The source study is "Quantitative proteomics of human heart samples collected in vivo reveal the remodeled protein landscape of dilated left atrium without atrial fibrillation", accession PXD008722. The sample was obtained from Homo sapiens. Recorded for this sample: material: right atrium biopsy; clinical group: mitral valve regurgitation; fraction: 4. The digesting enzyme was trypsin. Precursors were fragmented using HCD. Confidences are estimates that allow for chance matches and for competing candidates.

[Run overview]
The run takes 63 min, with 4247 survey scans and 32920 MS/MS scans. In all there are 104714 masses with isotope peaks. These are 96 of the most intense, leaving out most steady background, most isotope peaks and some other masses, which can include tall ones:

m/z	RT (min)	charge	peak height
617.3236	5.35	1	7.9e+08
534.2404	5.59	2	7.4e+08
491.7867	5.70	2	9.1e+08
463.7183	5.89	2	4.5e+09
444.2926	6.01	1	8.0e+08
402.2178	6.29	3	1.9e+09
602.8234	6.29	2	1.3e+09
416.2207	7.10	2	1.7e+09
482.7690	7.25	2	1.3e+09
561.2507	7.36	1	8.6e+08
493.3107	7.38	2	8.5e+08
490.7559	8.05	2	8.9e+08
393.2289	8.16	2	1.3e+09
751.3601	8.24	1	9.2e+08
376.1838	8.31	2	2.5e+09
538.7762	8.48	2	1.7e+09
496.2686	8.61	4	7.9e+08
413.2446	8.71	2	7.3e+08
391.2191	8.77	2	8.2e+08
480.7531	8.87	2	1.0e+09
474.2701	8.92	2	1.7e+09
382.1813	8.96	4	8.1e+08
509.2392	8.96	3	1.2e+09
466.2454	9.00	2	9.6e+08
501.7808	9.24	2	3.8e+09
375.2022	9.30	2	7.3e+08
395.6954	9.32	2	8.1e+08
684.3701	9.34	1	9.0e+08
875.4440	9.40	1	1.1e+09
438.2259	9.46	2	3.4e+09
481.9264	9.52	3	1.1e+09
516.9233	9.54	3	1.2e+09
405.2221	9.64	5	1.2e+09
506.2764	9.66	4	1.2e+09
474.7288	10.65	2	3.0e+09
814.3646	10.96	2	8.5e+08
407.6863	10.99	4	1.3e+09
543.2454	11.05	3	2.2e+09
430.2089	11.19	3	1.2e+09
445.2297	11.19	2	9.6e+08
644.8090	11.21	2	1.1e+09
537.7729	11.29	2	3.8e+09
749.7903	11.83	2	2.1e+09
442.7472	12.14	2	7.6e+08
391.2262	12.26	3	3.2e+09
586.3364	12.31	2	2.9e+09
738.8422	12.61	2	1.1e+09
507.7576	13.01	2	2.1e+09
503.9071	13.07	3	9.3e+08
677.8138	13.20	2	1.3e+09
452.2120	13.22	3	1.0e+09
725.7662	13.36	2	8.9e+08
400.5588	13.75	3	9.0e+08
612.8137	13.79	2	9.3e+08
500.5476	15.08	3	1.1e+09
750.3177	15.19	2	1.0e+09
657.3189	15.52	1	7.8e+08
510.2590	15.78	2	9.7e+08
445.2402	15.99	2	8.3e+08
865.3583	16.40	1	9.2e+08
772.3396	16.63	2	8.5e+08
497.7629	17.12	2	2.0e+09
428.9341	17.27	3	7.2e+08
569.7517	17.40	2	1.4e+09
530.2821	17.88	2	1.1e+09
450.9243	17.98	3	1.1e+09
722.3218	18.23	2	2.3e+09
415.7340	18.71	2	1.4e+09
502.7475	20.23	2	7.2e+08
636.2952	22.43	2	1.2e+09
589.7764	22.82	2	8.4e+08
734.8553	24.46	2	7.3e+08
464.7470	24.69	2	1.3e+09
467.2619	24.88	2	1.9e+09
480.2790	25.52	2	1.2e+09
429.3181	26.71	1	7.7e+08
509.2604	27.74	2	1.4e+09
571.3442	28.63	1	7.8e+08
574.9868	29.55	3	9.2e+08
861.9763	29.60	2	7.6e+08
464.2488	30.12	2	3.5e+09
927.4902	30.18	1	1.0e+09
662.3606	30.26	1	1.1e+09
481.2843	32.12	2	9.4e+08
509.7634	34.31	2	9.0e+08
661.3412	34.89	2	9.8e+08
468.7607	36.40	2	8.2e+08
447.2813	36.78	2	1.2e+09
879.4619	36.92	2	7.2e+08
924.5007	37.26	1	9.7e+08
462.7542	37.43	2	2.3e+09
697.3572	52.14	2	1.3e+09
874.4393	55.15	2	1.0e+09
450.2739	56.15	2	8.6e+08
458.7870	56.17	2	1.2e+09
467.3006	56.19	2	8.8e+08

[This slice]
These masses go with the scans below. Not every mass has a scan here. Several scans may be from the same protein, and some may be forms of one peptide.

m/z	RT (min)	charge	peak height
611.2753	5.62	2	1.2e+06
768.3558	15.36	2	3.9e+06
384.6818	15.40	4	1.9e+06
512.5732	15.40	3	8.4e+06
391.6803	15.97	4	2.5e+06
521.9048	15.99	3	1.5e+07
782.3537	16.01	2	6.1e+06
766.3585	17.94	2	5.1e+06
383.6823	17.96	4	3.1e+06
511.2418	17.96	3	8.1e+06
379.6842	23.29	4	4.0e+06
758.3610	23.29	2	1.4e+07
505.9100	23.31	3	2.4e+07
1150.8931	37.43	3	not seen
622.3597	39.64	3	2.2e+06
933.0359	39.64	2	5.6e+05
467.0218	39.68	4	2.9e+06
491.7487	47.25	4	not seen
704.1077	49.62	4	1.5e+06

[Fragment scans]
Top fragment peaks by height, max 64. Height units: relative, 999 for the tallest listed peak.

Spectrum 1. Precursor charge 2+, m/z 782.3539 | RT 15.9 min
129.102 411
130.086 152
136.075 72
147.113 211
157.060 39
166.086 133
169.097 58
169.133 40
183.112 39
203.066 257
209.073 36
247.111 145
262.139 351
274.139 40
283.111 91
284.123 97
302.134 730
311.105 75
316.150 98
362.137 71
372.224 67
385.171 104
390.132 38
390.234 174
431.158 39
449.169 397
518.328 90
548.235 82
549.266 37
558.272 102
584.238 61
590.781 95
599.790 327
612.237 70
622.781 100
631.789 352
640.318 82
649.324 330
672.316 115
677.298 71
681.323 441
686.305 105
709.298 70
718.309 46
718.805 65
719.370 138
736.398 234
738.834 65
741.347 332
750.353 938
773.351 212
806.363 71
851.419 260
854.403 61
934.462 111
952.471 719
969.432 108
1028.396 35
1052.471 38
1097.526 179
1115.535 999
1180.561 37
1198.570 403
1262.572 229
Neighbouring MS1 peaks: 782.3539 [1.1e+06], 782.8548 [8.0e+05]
Proposed peptide: SDVM(ox)YTDW(diox)KKDK 0.90
Fragment matches:
m/z 1115.535: y8
m/z 750.353: parent-CH4SO²⁺
m/z 302.134: b3
m/z 952.471: y7
m/z 681.323: y10²⁺
m/z 129.102: y1-H2O
m/z 1198.570: y9-CH4SO
m/z 449.169: b4
m/z 631.789: y9²⁺
m/z 262.139: y2
m/z 649.324: y10-CH4SO²⁺
m/z 599.790: y9-CH4SO²⁺
m/z 851.419: y6
m/z 203.066: b2
m/z 736.398: y5
m/z 1262.572: y9
m/z 773.351: parent-H2O²⁺
m/z 147.113: y1
m/z 1097.526: y8-H2O
m/z 390.234: y3
m/z 130.086: y1-NH3
m/z 247.111: int. VM(ox)
m/z 719.370: y5-NH3
m/z 672.316: y10-H2O²⁺
m/z 934.462: y7-H2O
m/z 385.171: b4-CH4SO
m/z 558.272: y8²⁺
m/z 622.781: y9-H2O²⁺
m/z 284.123: b3-H2O
m/z 283.111: int. M(ox)Y-CO
m/z 518.328: y4
m/z 548.235: b5-CH4SO
m/z 311.105: int. M(ox)Y
m/z 136.075: imm(Y)
m/z 362.137: int. DVM(ox)
m/z 709.298: b11²⁺
m/z 612.237: b5
m/z 372.224: y3-H2O
m/z 738.834: y11²⁺
m/z 584.238: a5
m/z 274.139: a3
m/z 431.158: b4-H2O
m/z 549.266: y8-H2O²⁺

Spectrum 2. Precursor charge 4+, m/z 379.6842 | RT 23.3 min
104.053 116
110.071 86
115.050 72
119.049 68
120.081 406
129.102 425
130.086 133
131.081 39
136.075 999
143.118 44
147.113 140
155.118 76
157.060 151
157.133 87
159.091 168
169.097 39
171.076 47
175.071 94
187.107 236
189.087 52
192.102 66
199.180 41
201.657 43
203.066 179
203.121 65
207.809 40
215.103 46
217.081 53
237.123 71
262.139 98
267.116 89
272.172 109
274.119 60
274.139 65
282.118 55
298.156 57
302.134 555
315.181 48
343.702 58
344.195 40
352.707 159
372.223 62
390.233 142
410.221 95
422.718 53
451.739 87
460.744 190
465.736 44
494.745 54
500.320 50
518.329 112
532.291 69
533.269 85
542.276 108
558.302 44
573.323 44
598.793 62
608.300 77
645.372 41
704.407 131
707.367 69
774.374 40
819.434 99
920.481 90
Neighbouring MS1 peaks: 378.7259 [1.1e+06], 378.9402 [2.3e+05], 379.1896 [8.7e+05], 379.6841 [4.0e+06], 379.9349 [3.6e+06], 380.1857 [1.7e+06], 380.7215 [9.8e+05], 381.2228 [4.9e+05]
Against scan 1, this peptide measures about 47.99 Da lighter. The peaks in common include scan 1's b2, b3, y1, y2, y3 and y4.
Proposed peptide: SDVMYTDWKKDK 0.99
Fragment matches:
m/z 136.075: imm(Y)
m/z 302.134: b3
m/z 129.102: y1-H2O
m/z 187.107: y3-NH3²⁺
m/z 460.744: y7²⁺
m/z 203.066: b2
m/z 159.091: imm(W)
m/z 352.707: y5²⁺
m/z 390.233: y3
m/z 147.113: y1
m/z 130.086: y1-NH3
m/z 704.407: y5
m/z 104.053: imm(M)
m/z 518.329: y4
m/z 542.276: y8²⁺
m/z 819.434: y6
m/z 262.139: y2
m/z 410.221: y6²⁺
m/z 175.071: a2
m/z 920.481: y7
m/z 451.739: y7-H2O²⁺
m/z 533.269: y8-H2O²⁺
m/z 274.139: a3
m/z 598.793: y9-H2O²⁺
m/z 372.223: y3-H2O
m/z 343.702: y5-H2O²⁺
m/z 217.081: int. TD
m/z 189.087: int. TD-CO
m/z 500.320: y4-H2O
m/z 315.181: int. WK
m/z 215.103: int. DV
m/z 558.302: int. DWKK
m/z 344.195: y5-NH3²⁺

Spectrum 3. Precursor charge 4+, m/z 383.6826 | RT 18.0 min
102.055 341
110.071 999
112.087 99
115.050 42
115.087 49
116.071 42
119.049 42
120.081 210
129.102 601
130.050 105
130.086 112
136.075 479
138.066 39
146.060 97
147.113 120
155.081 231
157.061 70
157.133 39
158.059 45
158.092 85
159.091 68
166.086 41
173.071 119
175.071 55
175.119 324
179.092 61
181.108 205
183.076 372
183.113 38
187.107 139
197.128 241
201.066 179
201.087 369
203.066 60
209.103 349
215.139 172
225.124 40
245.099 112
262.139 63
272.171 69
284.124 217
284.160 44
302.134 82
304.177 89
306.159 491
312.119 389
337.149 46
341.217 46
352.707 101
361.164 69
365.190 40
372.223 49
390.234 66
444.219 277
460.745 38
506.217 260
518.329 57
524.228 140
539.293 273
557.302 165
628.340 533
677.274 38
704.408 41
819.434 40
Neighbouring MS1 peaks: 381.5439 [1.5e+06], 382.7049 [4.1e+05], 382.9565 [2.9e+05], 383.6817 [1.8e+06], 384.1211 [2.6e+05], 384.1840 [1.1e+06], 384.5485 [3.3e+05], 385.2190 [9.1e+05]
Against scan 2, the neutral mass is about 15.99 Da heavier. The peaks in common include scan 2's y1, y2, y3, y4, y5, y5²⁺, y6 and y7²⁺.
Proposed peptide: SDVM(ox)YTDWKKDK 0.99
Fragment matches:
m/z 129.102: y1-H2O
m/z 136.075: imm(Y)
m/z 284.124: b3-H2O
m/z 187.107: y3-NH3²⁺
m/z 147.113: y1
m/z 130.086: y1-NH3
m/z 352.707: y5²⁺
m/z 302.134: b3
m/z 159.091: imm(W)
m/z 390.234: y3
m/z 262.139: y2
m/z 203.066: b2
m/z 518.329: y4
m/z 175.071: a2
m/z 372.223: y3-H2O
m/z 704.408: y5
m/z 819.434: y6
m/z 460.745: y7²⁺

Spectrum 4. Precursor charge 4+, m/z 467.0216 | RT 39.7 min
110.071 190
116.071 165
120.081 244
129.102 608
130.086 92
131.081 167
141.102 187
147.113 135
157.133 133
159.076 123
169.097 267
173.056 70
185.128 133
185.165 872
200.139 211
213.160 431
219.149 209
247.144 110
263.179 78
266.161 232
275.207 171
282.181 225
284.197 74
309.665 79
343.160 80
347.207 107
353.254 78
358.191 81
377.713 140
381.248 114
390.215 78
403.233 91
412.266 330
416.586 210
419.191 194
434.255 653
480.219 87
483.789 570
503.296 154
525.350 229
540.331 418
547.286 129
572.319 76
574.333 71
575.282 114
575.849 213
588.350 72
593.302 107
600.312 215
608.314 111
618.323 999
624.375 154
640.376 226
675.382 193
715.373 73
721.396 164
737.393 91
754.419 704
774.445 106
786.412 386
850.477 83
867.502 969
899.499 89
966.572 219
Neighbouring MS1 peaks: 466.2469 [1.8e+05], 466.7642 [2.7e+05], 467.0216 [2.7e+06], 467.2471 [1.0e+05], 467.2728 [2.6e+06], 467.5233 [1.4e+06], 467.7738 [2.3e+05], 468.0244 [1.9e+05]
Proposed peptide: AKFVGDPALVLNDIHKK 0.99
Fragment matches:
m/z 618.323: b6
m/z 867.502: y7
m/z 185.165: int. LV-CO
m/z 754.419: y6
m/z 434.255: y7²⁺
m/z 129.102: y1-H2O
m/z 483.789: y8²⁺
m/z 213.160: int. LV
m/z 540.331: y9²⁺
m/z 786.412: b8
m/z 412.266: y3
m/z 169.097: int. PA
m/z 120.081: imm(F)
m/z 266.161: int. HK
m/z 525.350: y4
m/z 640.376: y5
m/z 282.181: int. PAL
m/z 966.572: y8
m/z 600.312: b6-H2O
m/z 575.849: y10²⁺
m/z 200.139: b2
m/z 416.586: y11³⁺
m/z 219.149: int. FV-CO
m/z 419.191: int. FVGD
m/z 110.071: imm(H)
m/z 141.102: int. PA-CO
m/z 275.207: y2
m/z 624.375: y11²⁺
m/z 503.296: b5
m/z 377.713: y6²⁺
m/z 147.113: y1
m/z 157.133: int. AL-CO
m/z 185.128: int. AL
m/z 381.248: int. PALV
m/z 247.144: int. FV
m/z 347.207: b3
m/z 130.086: y1-NH3
m/z 737.393: y6-NH3
m/z 899.499: b9
m/z 480.219: int. NDIH
m/z 850.477: y7-NH3
m/z 358.191: b7²⁺
m/z 343.160: int. LND
m/z 309.665: b6²⁺
m/z 263.179: y4²⁺
m/z 284.197: int. ALV
m/z 715.373: b7
m/z 173.056: int. GD

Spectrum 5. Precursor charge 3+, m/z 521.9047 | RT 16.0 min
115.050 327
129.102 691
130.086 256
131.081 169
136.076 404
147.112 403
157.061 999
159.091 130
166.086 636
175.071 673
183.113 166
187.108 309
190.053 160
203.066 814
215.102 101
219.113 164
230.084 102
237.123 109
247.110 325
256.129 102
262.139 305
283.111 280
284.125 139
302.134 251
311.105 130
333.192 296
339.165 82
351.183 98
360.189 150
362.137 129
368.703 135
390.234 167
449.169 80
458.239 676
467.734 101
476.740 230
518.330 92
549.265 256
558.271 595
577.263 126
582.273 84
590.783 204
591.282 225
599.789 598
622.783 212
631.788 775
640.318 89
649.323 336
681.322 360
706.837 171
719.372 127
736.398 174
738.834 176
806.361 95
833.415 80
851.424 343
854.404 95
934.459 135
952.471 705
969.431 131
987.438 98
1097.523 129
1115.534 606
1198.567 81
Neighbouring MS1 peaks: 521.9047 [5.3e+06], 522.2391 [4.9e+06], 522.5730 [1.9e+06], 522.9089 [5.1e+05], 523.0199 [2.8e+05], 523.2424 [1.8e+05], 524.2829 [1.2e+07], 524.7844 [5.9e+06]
Same neutral mass as scan 1, at another charge and at about the same time. The peaks in common include that scan's y5, y6, y7, y8, y8²⁺, y9²⁺, y10²⁺ and y11²⁺.
Proposed peptide: SDVM(ox)YTDW(diox)KKDK 0.90
Fragment matches:
m/z 203.066: b2
m/z 631.788: y9²⁺
m/z 952.471: y7
m/z 129.102: y1-H2O
m/z 175.071: a2
m/z 1115.534: y8
m/z 599.789: y9-CH4SO²⁺
m/z 558.271: y8²⁺
m/z 136.076: imm(Y)
m/z 147.112: y1
m/z 681.322: y10²⁺
m/z 851.424: y6
m/z 649.323: y10-CH4SO²⁺
m/z 247.110: int. VM(ox)
m/z 187.108: y3-NH3²⁺
m/z 262.139: y2
m/z 283.111: int. M(ox)Y-CO
m/z 130.086: y1-NH3
m/z 549.265: y8-H2O²⁺
m/z 302.134: b3
m/z 476.740: y7²⁺
m/z 622.783: y9-H2O²⁺
m/z 738.834: y11²⁺
m/z 736.398: y5
m/z 706.837: y11-CH4SO²⁺
m/z 390.234: y3
m/z 360.189: y5-NH3²⁺
m/z 284.125: b3-H2O
m/z 368.703: y5²⁺
m/z 934.459: y7-H2O
m/z 311.105: int. M(ox)Y
m/z 159.091: imm(W)
m/z 362.137: int. DVM(ox)
m/z 1097.523: y8-H2O
m/z 719.372: y5-NH3
m/z 467.734: y7-H2O²⁺
m/z 215.102: int. DV
m/z 518.330: y4
m/z 1198.567: y9-CH4SO
m/z 449.169: b4
m/z 833.415: y6-H2O

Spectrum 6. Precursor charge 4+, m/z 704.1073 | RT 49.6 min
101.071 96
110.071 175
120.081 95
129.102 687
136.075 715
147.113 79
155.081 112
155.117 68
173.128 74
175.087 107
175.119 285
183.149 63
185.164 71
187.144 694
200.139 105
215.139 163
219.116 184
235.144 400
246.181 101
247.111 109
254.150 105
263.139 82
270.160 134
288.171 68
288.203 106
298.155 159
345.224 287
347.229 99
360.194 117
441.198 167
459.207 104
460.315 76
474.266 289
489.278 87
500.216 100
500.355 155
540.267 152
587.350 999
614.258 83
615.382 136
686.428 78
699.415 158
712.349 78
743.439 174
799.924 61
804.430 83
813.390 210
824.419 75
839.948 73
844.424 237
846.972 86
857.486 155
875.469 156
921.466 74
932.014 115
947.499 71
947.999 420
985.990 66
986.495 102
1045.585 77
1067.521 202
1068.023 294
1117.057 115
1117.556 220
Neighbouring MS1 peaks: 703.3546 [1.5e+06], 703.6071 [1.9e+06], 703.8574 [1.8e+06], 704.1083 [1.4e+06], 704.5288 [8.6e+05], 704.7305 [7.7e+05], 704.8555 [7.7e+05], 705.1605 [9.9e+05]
Proposed peptide: TPGVM(ox)DHYLVMHQLRC(cam)NGVLEGIR selected as M+2 0.45; alternatively TP(ox)GVMDHYLVMHQLRC(cam)NGVLEGIR selected as M+2 0.30; alternatively TPGVMDHYLVM(ox)HQLRC(cam)NGVLEGIR selected as M+2 0.10; alternatively something unlisted 0.15
The peaks do not settle the modification site.
Fragment matches (best match):
m/z 587.350: y5
m/z 136.075: imm(Y)
m/z 947.999: y16²⁺
m/z 474.266: y4
m/z 345.224: y3
m/z 175.119: y1
m/z 110.071: imm(H)
m/z 743.439: y7
m/z 857.486: y8
m/z 288.203: y2
m/z 254.150: int. PGV
m/z 101.071: imm(Q)

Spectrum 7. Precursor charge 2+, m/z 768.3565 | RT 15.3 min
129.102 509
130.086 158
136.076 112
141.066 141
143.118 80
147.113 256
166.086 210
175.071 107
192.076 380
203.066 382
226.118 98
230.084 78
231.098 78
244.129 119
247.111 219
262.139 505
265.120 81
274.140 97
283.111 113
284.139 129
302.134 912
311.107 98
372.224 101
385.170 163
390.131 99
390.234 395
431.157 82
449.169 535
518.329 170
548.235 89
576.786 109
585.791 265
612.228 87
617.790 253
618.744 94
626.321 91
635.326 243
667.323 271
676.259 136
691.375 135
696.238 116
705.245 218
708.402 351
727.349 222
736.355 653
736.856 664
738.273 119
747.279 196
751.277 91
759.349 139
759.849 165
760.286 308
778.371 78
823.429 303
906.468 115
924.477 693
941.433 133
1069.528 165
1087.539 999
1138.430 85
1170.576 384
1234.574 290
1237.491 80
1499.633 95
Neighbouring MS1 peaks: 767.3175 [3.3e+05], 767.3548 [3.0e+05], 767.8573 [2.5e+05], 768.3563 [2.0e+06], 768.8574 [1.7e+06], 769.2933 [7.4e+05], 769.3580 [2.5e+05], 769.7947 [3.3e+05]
Compared with scan 3, this peptide measures about 4.00 Da heavier. Shared peaks include that scan's b2, b3, y1, y2, y3 and y4. Shifted by that mass: that scan's y5 to 708.402, y6 to 823.429.
Proposed peptide: SDVM(ox)YTDW(kyn)KKDK 0.90
Fragment matches:
m/z 1087.539: y8
m/z 302.134: b3
m/z 924.477: y7
m/z 736.856: parent-CH4SO²⁺+i
m/z 736.355: parent-CH4SO²⁺
m/z 449.169: b4
m/z 129.102: y1-H2O
m/z 262.139: y2
m/z 390.234: y3
m/z 1170.576: y9-CH4SO
m/z 203.066: b2
m/z 708.402: y5
m/z 823.429: y6
m/z 1234.574: y9
m/z 667.323: y10²⁺
m/z 585.791: y9-CH4SO²⁺
m/z 147.113: y1
m/z 617.790: y9²⁺
m/z 635.326: y10-CH4SO²⁺
m/z 247.111: int. VM(ox)
m/z 518.329: y4
m/z 1069.528: y8-H2O
m/z 759.849: parent-H2O²⁺+i
m/z 385.170: b4-CH4SO
m/z 130.086: y1-NH3
m/z 759.349: parent-H2O²⁺
m/z 691.375: y5-NH3
m/z 244.129: y2-H2O
m/z 906.468: y7-H2O
m/z 283.111: int. M(ox)Y-CO
m/z 136.076: imm(Y)
m/z 175.071: a2
m/z 372.224: y3-H2O
m/z 311.107: int. M(ox)Y
m/z 274.140: a3
m/z 548.235: b5-CH4SO
m/z 612.228: b5
m/z 431.157: b4-H2O
m/z 265.120: int. YT

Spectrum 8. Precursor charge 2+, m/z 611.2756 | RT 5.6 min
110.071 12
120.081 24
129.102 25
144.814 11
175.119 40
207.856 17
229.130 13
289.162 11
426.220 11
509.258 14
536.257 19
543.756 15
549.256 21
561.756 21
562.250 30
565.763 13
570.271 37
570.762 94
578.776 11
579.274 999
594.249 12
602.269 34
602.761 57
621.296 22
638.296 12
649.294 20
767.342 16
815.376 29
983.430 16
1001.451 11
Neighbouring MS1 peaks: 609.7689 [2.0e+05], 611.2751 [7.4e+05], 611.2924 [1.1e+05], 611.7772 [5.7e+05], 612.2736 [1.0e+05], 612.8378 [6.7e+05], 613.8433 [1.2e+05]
Proposed peptide: FSREEM(ox)HNR 0.90
Fragment matches:
m/z 579.274: parent-CH4SO²⁺
m/z 602.761: parent-NH3²⁺
m/z 175.119: y1
m/z 602.269: parent-H2O²⁺
m/z 120.081: imm(F)
m/z 621.296: a5
m/z 649.294: b5
m/z 767.342: y6-CH4SO
m/z 983.430: b8-CH4SO
m/z 509.258: y4-CH4SO
m/z 110.071: imm(H)
m/z 638.296: y5-CH4SO
m/z 426.220: y3
m/z 289.162: y2

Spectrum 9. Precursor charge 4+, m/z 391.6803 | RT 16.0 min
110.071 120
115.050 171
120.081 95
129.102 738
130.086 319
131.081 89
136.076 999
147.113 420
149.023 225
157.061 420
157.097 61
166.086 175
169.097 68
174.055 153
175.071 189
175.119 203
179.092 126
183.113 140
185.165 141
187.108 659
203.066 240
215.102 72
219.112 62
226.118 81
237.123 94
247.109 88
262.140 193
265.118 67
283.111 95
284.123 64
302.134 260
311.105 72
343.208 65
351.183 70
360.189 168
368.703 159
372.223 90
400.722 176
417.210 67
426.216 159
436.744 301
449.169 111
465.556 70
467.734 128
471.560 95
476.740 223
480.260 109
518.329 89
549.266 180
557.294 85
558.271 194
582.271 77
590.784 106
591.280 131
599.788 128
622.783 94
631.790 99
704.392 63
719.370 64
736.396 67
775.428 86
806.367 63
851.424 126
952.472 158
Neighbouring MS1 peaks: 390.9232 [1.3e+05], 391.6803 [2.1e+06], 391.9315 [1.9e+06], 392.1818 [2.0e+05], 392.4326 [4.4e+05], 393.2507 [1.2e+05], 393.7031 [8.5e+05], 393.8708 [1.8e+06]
Same neutral mass as scan 5, at another charge and at about the same time. Shared peaks include that scan's y4, y5, y5²⁺, y6, y7, y7²⁺, y8²⁺ and y9²⁺.
Proposed peptide: SDVM(ox)YTDW(diox)KKDK 0.90
Fragment matches:
m/z 136.076: imm(Y)
m/z 129.102: y1-H2O
m/z 187.108: y3-NH3²⁺
m/z 147.113: y1
m/z 130.086: y1-NH3
m/z 302.134: b3
m/z 203.066: b2
m/z 476.740: y7²⁺
m/z 558.271: y8²⁺
m/z 262.140: y2
m/z 175.071: a2
m/z 549.266: y8-H2O²⁺
m/z 360.189: y5-NH3²⁺
m/z 368.703: y5²⁺
m/z 426.216: y6²⁺
m/z 952.472: y7
m/z 599.788: y9-CH4SO²⁺
m/z 467.734: y7-H2O²⁺
m/z 851.424: y6
m/z 449.169: b4
m/z 631.790: y9²⁺
m/z 283.111: int. M(ox)Y-CO
m/z 622.783: y9-H2O²⁺
m/z 237.123: int. YT-CO
m/z 372.223: y3-H2O
m/z 518.329: y4
m/z 247.109: int. VM(ox)
m/z 215.102: int. DV
m/z 311.105: int. M(ox)Y
m/z 417.210: y6-H2O²⁺
m/z 736.396: y5
m/z 265.118: int. YT
m/z 719.370: y5-NH3
m/z 284.123: b3-H2O

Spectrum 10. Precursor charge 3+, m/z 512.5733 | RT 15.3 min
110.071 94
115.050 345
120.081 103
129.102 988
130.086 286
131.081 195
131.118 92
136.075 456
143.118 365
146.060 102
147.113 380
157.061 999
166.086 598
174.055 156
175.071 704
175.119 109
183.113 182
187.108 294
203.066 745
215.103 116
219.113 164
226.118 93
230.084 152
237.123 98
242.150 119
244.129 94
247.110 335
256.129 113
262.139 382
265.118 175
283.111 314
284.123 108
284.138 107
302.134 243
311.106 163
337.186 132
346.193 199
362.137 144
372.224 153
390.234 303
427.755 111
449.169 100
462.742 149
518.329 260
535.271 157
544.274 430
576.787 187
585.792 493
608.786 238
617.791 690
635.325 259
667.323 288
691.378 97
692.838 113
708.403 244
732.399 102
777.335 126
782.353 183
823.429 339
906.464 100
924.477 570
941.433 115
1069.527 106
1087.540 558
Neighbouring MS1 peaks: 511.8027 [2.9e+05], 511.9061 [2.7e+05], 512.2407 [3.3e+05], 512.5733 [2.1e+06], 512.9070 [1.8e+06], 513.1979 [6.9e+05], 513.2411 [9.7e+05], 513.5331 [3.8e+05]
Same neutral mass as scan 7, in a different charge state and at about the same time. Recurring here: scan 7's y3, y4, y5, y6, y7, y8, y9²⁺ and y10²⁺.
Proposed peptide: SDVM(ox)YTDW(kyn)KKDK 0.90
Fragment matches:
m/z 129.102: y1-H2O
m/z 203.066: b2
m/z 175.071: a2
m/z 617.791: y9²⁺
m/z 924.477: y7
m/z 1087.540: y8
m/z 585.792: y9-CH4SO²⁺
m/z 136.075: imm(Y)
m/z 544.274: y8²⁺
m/z 262.139: y2
m/z 147.113: y1
m/z 823.429: y6
m/z 247.110: int. VM(ox)
m/z 283.111: int. M(ox)Y-CO
m/z 390.234: y3
m/z 187.108: y3-NH3²⁺
m/z 667.323: y10²⁺
m/z 130.086: y1-NH3
m/z 518.329: y4
m/z 635.325: y10-CH4SO²⁺
m/z 708.403: y5
m/z 302.134: b3
m/z 608.786: y9-H2O²⁺
m/z 346.193: y5-NH3²⁺
m/z 265.118: int. YT
m/z 311.106: int. M(ox)Y
m/z 535.271: y8-H2O²⁺
m/z 372.224: y3-H2O
m/z 462.742: y7²⁺
m/z 362.137: int. DVM(ox)
m/z 215.103: int. DV
m/z 284.123: b3-H2O
m/z 1069.527: y8-H2O
m/z 906.464: y7-H2O
m/z 449.169: b4
m/z 237.123: int. YT-CO
m/z 691.378: y5-NH3
m/z 244.129: y2-H2O

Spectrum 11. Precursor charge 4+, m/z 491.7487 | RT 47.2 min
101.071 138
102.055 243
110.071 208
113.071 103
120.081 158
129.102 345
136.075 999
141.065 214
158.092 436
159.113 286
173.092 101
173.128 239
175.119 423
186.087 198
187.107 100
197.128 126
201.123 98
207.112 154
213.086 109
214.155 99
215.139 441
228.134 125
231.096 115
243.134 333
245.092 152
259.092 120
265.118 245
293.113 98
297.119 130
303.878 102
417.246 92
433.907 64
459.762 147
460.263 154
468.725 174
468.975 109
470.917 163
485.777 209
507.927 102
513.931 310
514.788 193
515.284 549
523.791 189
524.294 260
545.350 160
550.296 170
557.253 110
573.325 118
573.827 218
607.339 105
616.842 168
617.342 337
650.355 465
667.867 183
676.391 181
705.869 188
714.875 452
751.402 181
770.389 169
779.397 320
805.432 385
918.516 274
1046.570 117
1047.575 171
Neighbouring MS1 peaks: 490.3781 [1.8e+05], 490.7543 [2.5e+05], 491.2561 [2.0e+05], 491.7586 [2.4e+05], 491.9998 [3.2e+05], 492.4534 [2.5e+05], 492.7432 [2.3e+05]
Proposed peptide: LEEASGATSAQIEMNKKR selected as M+1 0.50; alternatively LEEASGATSAQ(deam)IEMNKKR 0.40
A deamidated peptide is hard to tell from a heavier isotope of the unmodified one.
Fragment matches (best match):
m/z 515.284: y8-H2O²⁺+i
m/z 215.139: a2
m/z 158.092: y1-NH3
m/z 175.119: y1
m/z 805.432: y6
m/z 243.134: b2
m/z 918.516: y7
m/z 524.294: y8²⁺+i
m/z 102.055: imm(E)
m/z 514.788: y8-H2O²⁺
m/z 523.791: y8²⁺
m/z 676.391: y5
m/z 1047.575: y8+i
m/z 545.350: y4
m/z 460.263: y7²⁺+i
m/z 459.762: y7²⁺
m/z 101.071: imm(Q)
m/z 1046.570: y8

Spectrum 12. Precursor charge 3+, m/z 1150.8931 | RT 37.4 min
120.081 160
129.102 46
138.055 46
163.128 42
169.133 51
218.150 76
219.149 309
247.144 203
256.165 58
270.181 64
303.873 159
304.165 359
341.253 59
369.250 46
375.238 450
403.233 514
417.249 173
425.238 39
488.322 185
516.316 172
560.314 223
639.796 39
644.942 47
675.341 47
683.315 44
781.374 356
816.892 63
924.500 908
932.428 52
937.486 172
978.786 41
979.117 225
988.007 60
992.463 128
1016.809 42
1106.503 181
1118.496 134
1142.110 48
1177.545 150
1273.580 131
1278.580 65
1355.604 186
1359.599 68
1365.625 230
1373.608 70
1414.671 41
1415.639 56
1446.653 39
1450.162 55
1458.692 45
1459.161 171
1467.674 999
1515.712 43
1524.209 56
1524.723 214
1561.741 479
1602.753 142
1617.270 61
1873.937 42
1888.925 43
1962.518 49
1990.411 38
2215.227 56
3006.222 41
Proposed peptide: FVGVIPQYHSSVNSAGSSAPVSTANSTEDARDAK selected as M+1 0.90
Fragment matches:
m/z 1467.674: y29²⁺
m/z 403.233: b4
m/z 1561.741: y15
m/z 375.238: a4
m/z 304.165: b3
m/z 781.374: y15²⁺
m/z 219.149: a2
m/z 1365.625: y13
m/z 560.314: y5
m/z 1524.723: y30²⁺+i
m/z 247.144: b2
m/z 488.322: a5
m/z 1106.503: y10
m/z 516.316: b5
m/z 1459.161: y29-NH3²⁺
m/z 120.081: imm(F)
m/z 1177.545: y11
m/z 1273.580: y26²⁺
m/z 992.463: y9
m/z 218.150: y2
m/z 1278.580: y12
m/z 270.181: int. GVI
m/z 816.892: y16²⁺
m/z 256.165: int. VGV
m/z 1524.209: y30²⁺
m/z 932.428: y19²⁺
m/z 675.341: y6
m/z 129.102: y1-H2O
m/z 369.250: int. VGVI
m/z 683.315: y13²⁺
m/z 1515.712: y30-NH3²⁺
m/z 1888.925: b19
m/z 639.796: y12²⁺

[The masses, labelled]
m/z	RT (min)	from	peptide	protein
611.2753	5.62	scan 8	FSREEM(ox)HNR	RFTN1
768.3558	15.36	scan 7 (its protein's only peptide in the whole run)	SDVM(ox)YTDW(kyn)KKDK	ORM2 (rests on one peptide)
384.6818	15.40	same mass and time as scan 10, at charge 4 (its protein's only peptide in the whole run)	SDVM(ox)YTDW(kyn)KKDK	ORM2 (rests on one peptide)
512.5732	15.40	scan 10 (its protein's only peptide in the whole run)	SDVM(ox)YTDW(kyn)KKDK	ORM2 (rests on one peptide)
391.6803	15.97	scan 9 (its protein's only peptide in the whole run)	SDVM(ox)YTDW(diox)KKDK	ORM2 (rests on one peptide)
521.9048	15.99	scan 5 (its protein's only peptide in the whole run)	SDVM(ox)YTDW(diox)KKDK	ORM2 (rests on one peptide)
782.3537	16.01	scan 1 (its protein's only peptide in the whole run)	SDVM(ox)YTDW(diox)KKDK	ORM2 (rests on one peptide)
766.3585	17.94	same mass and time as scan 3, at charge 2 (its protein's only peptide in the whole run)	SDVM(ox)YTDWKKDK	ORM2 (rests on one peptide)
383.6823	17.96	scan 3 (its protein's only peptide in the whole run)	SDVM(ox)YTDWKKDK	ORM2 (rests on one peptide)
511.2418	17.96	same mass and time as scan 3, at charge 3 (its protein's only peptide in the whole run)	SDVM(ox)YTDWKKDK	ORM2 (rests on one peptide)
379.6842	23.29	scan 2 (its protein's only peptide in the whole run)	SDVMYTDWKKDK	ORM2 (rests on one peptide)
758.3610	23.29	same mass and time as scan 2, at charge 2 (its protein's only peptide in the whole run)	SDVMYTDWKKDK	ORM2 (rests on one peptide)
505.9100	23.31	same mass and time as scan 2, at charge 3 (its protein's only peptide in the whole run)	SDVMYTDWKKDK	ORM2 (rests on one peptide)
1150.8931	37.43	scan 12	FVGVIPQYHSSVNSAGSSAPVSTANSTEDARDAK selected as M+1	RFTN1
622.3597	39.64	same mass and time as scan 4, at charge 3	AKFVGDPALVLNDIHKK	DAG1
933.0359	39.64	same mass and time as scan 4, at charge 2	AKFVGDPALVLNDIHKK	DAG1
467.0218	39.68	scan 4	AKFVGDPALVLNDIHKK	DAG1
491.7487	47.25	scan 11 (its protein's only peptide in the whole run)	LEEASGATSAQIEMNKKR selected as M+1 (uncertain)	MYH13 (rests on one peptide)
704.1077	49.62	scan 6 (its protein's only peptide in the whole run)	TPGVM(ox)DHYLVMHQLRC(cam)NGVLEGIR selected as M+2 (site uncertain)	MYH13 (rests on one peptide)

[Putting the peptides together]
- Scans 6 and 11: 2 peptides of Myosin-13 (MYH13, Q9UKX3). These scans cover residues 684-707 and 1154-1171 of its 1938 residues.
- Scans 8 and 12: 2 peptides of Raftlin (RFTN1, Q14699). These scans cover residues 158-191 and 449-457 of its 578 residues.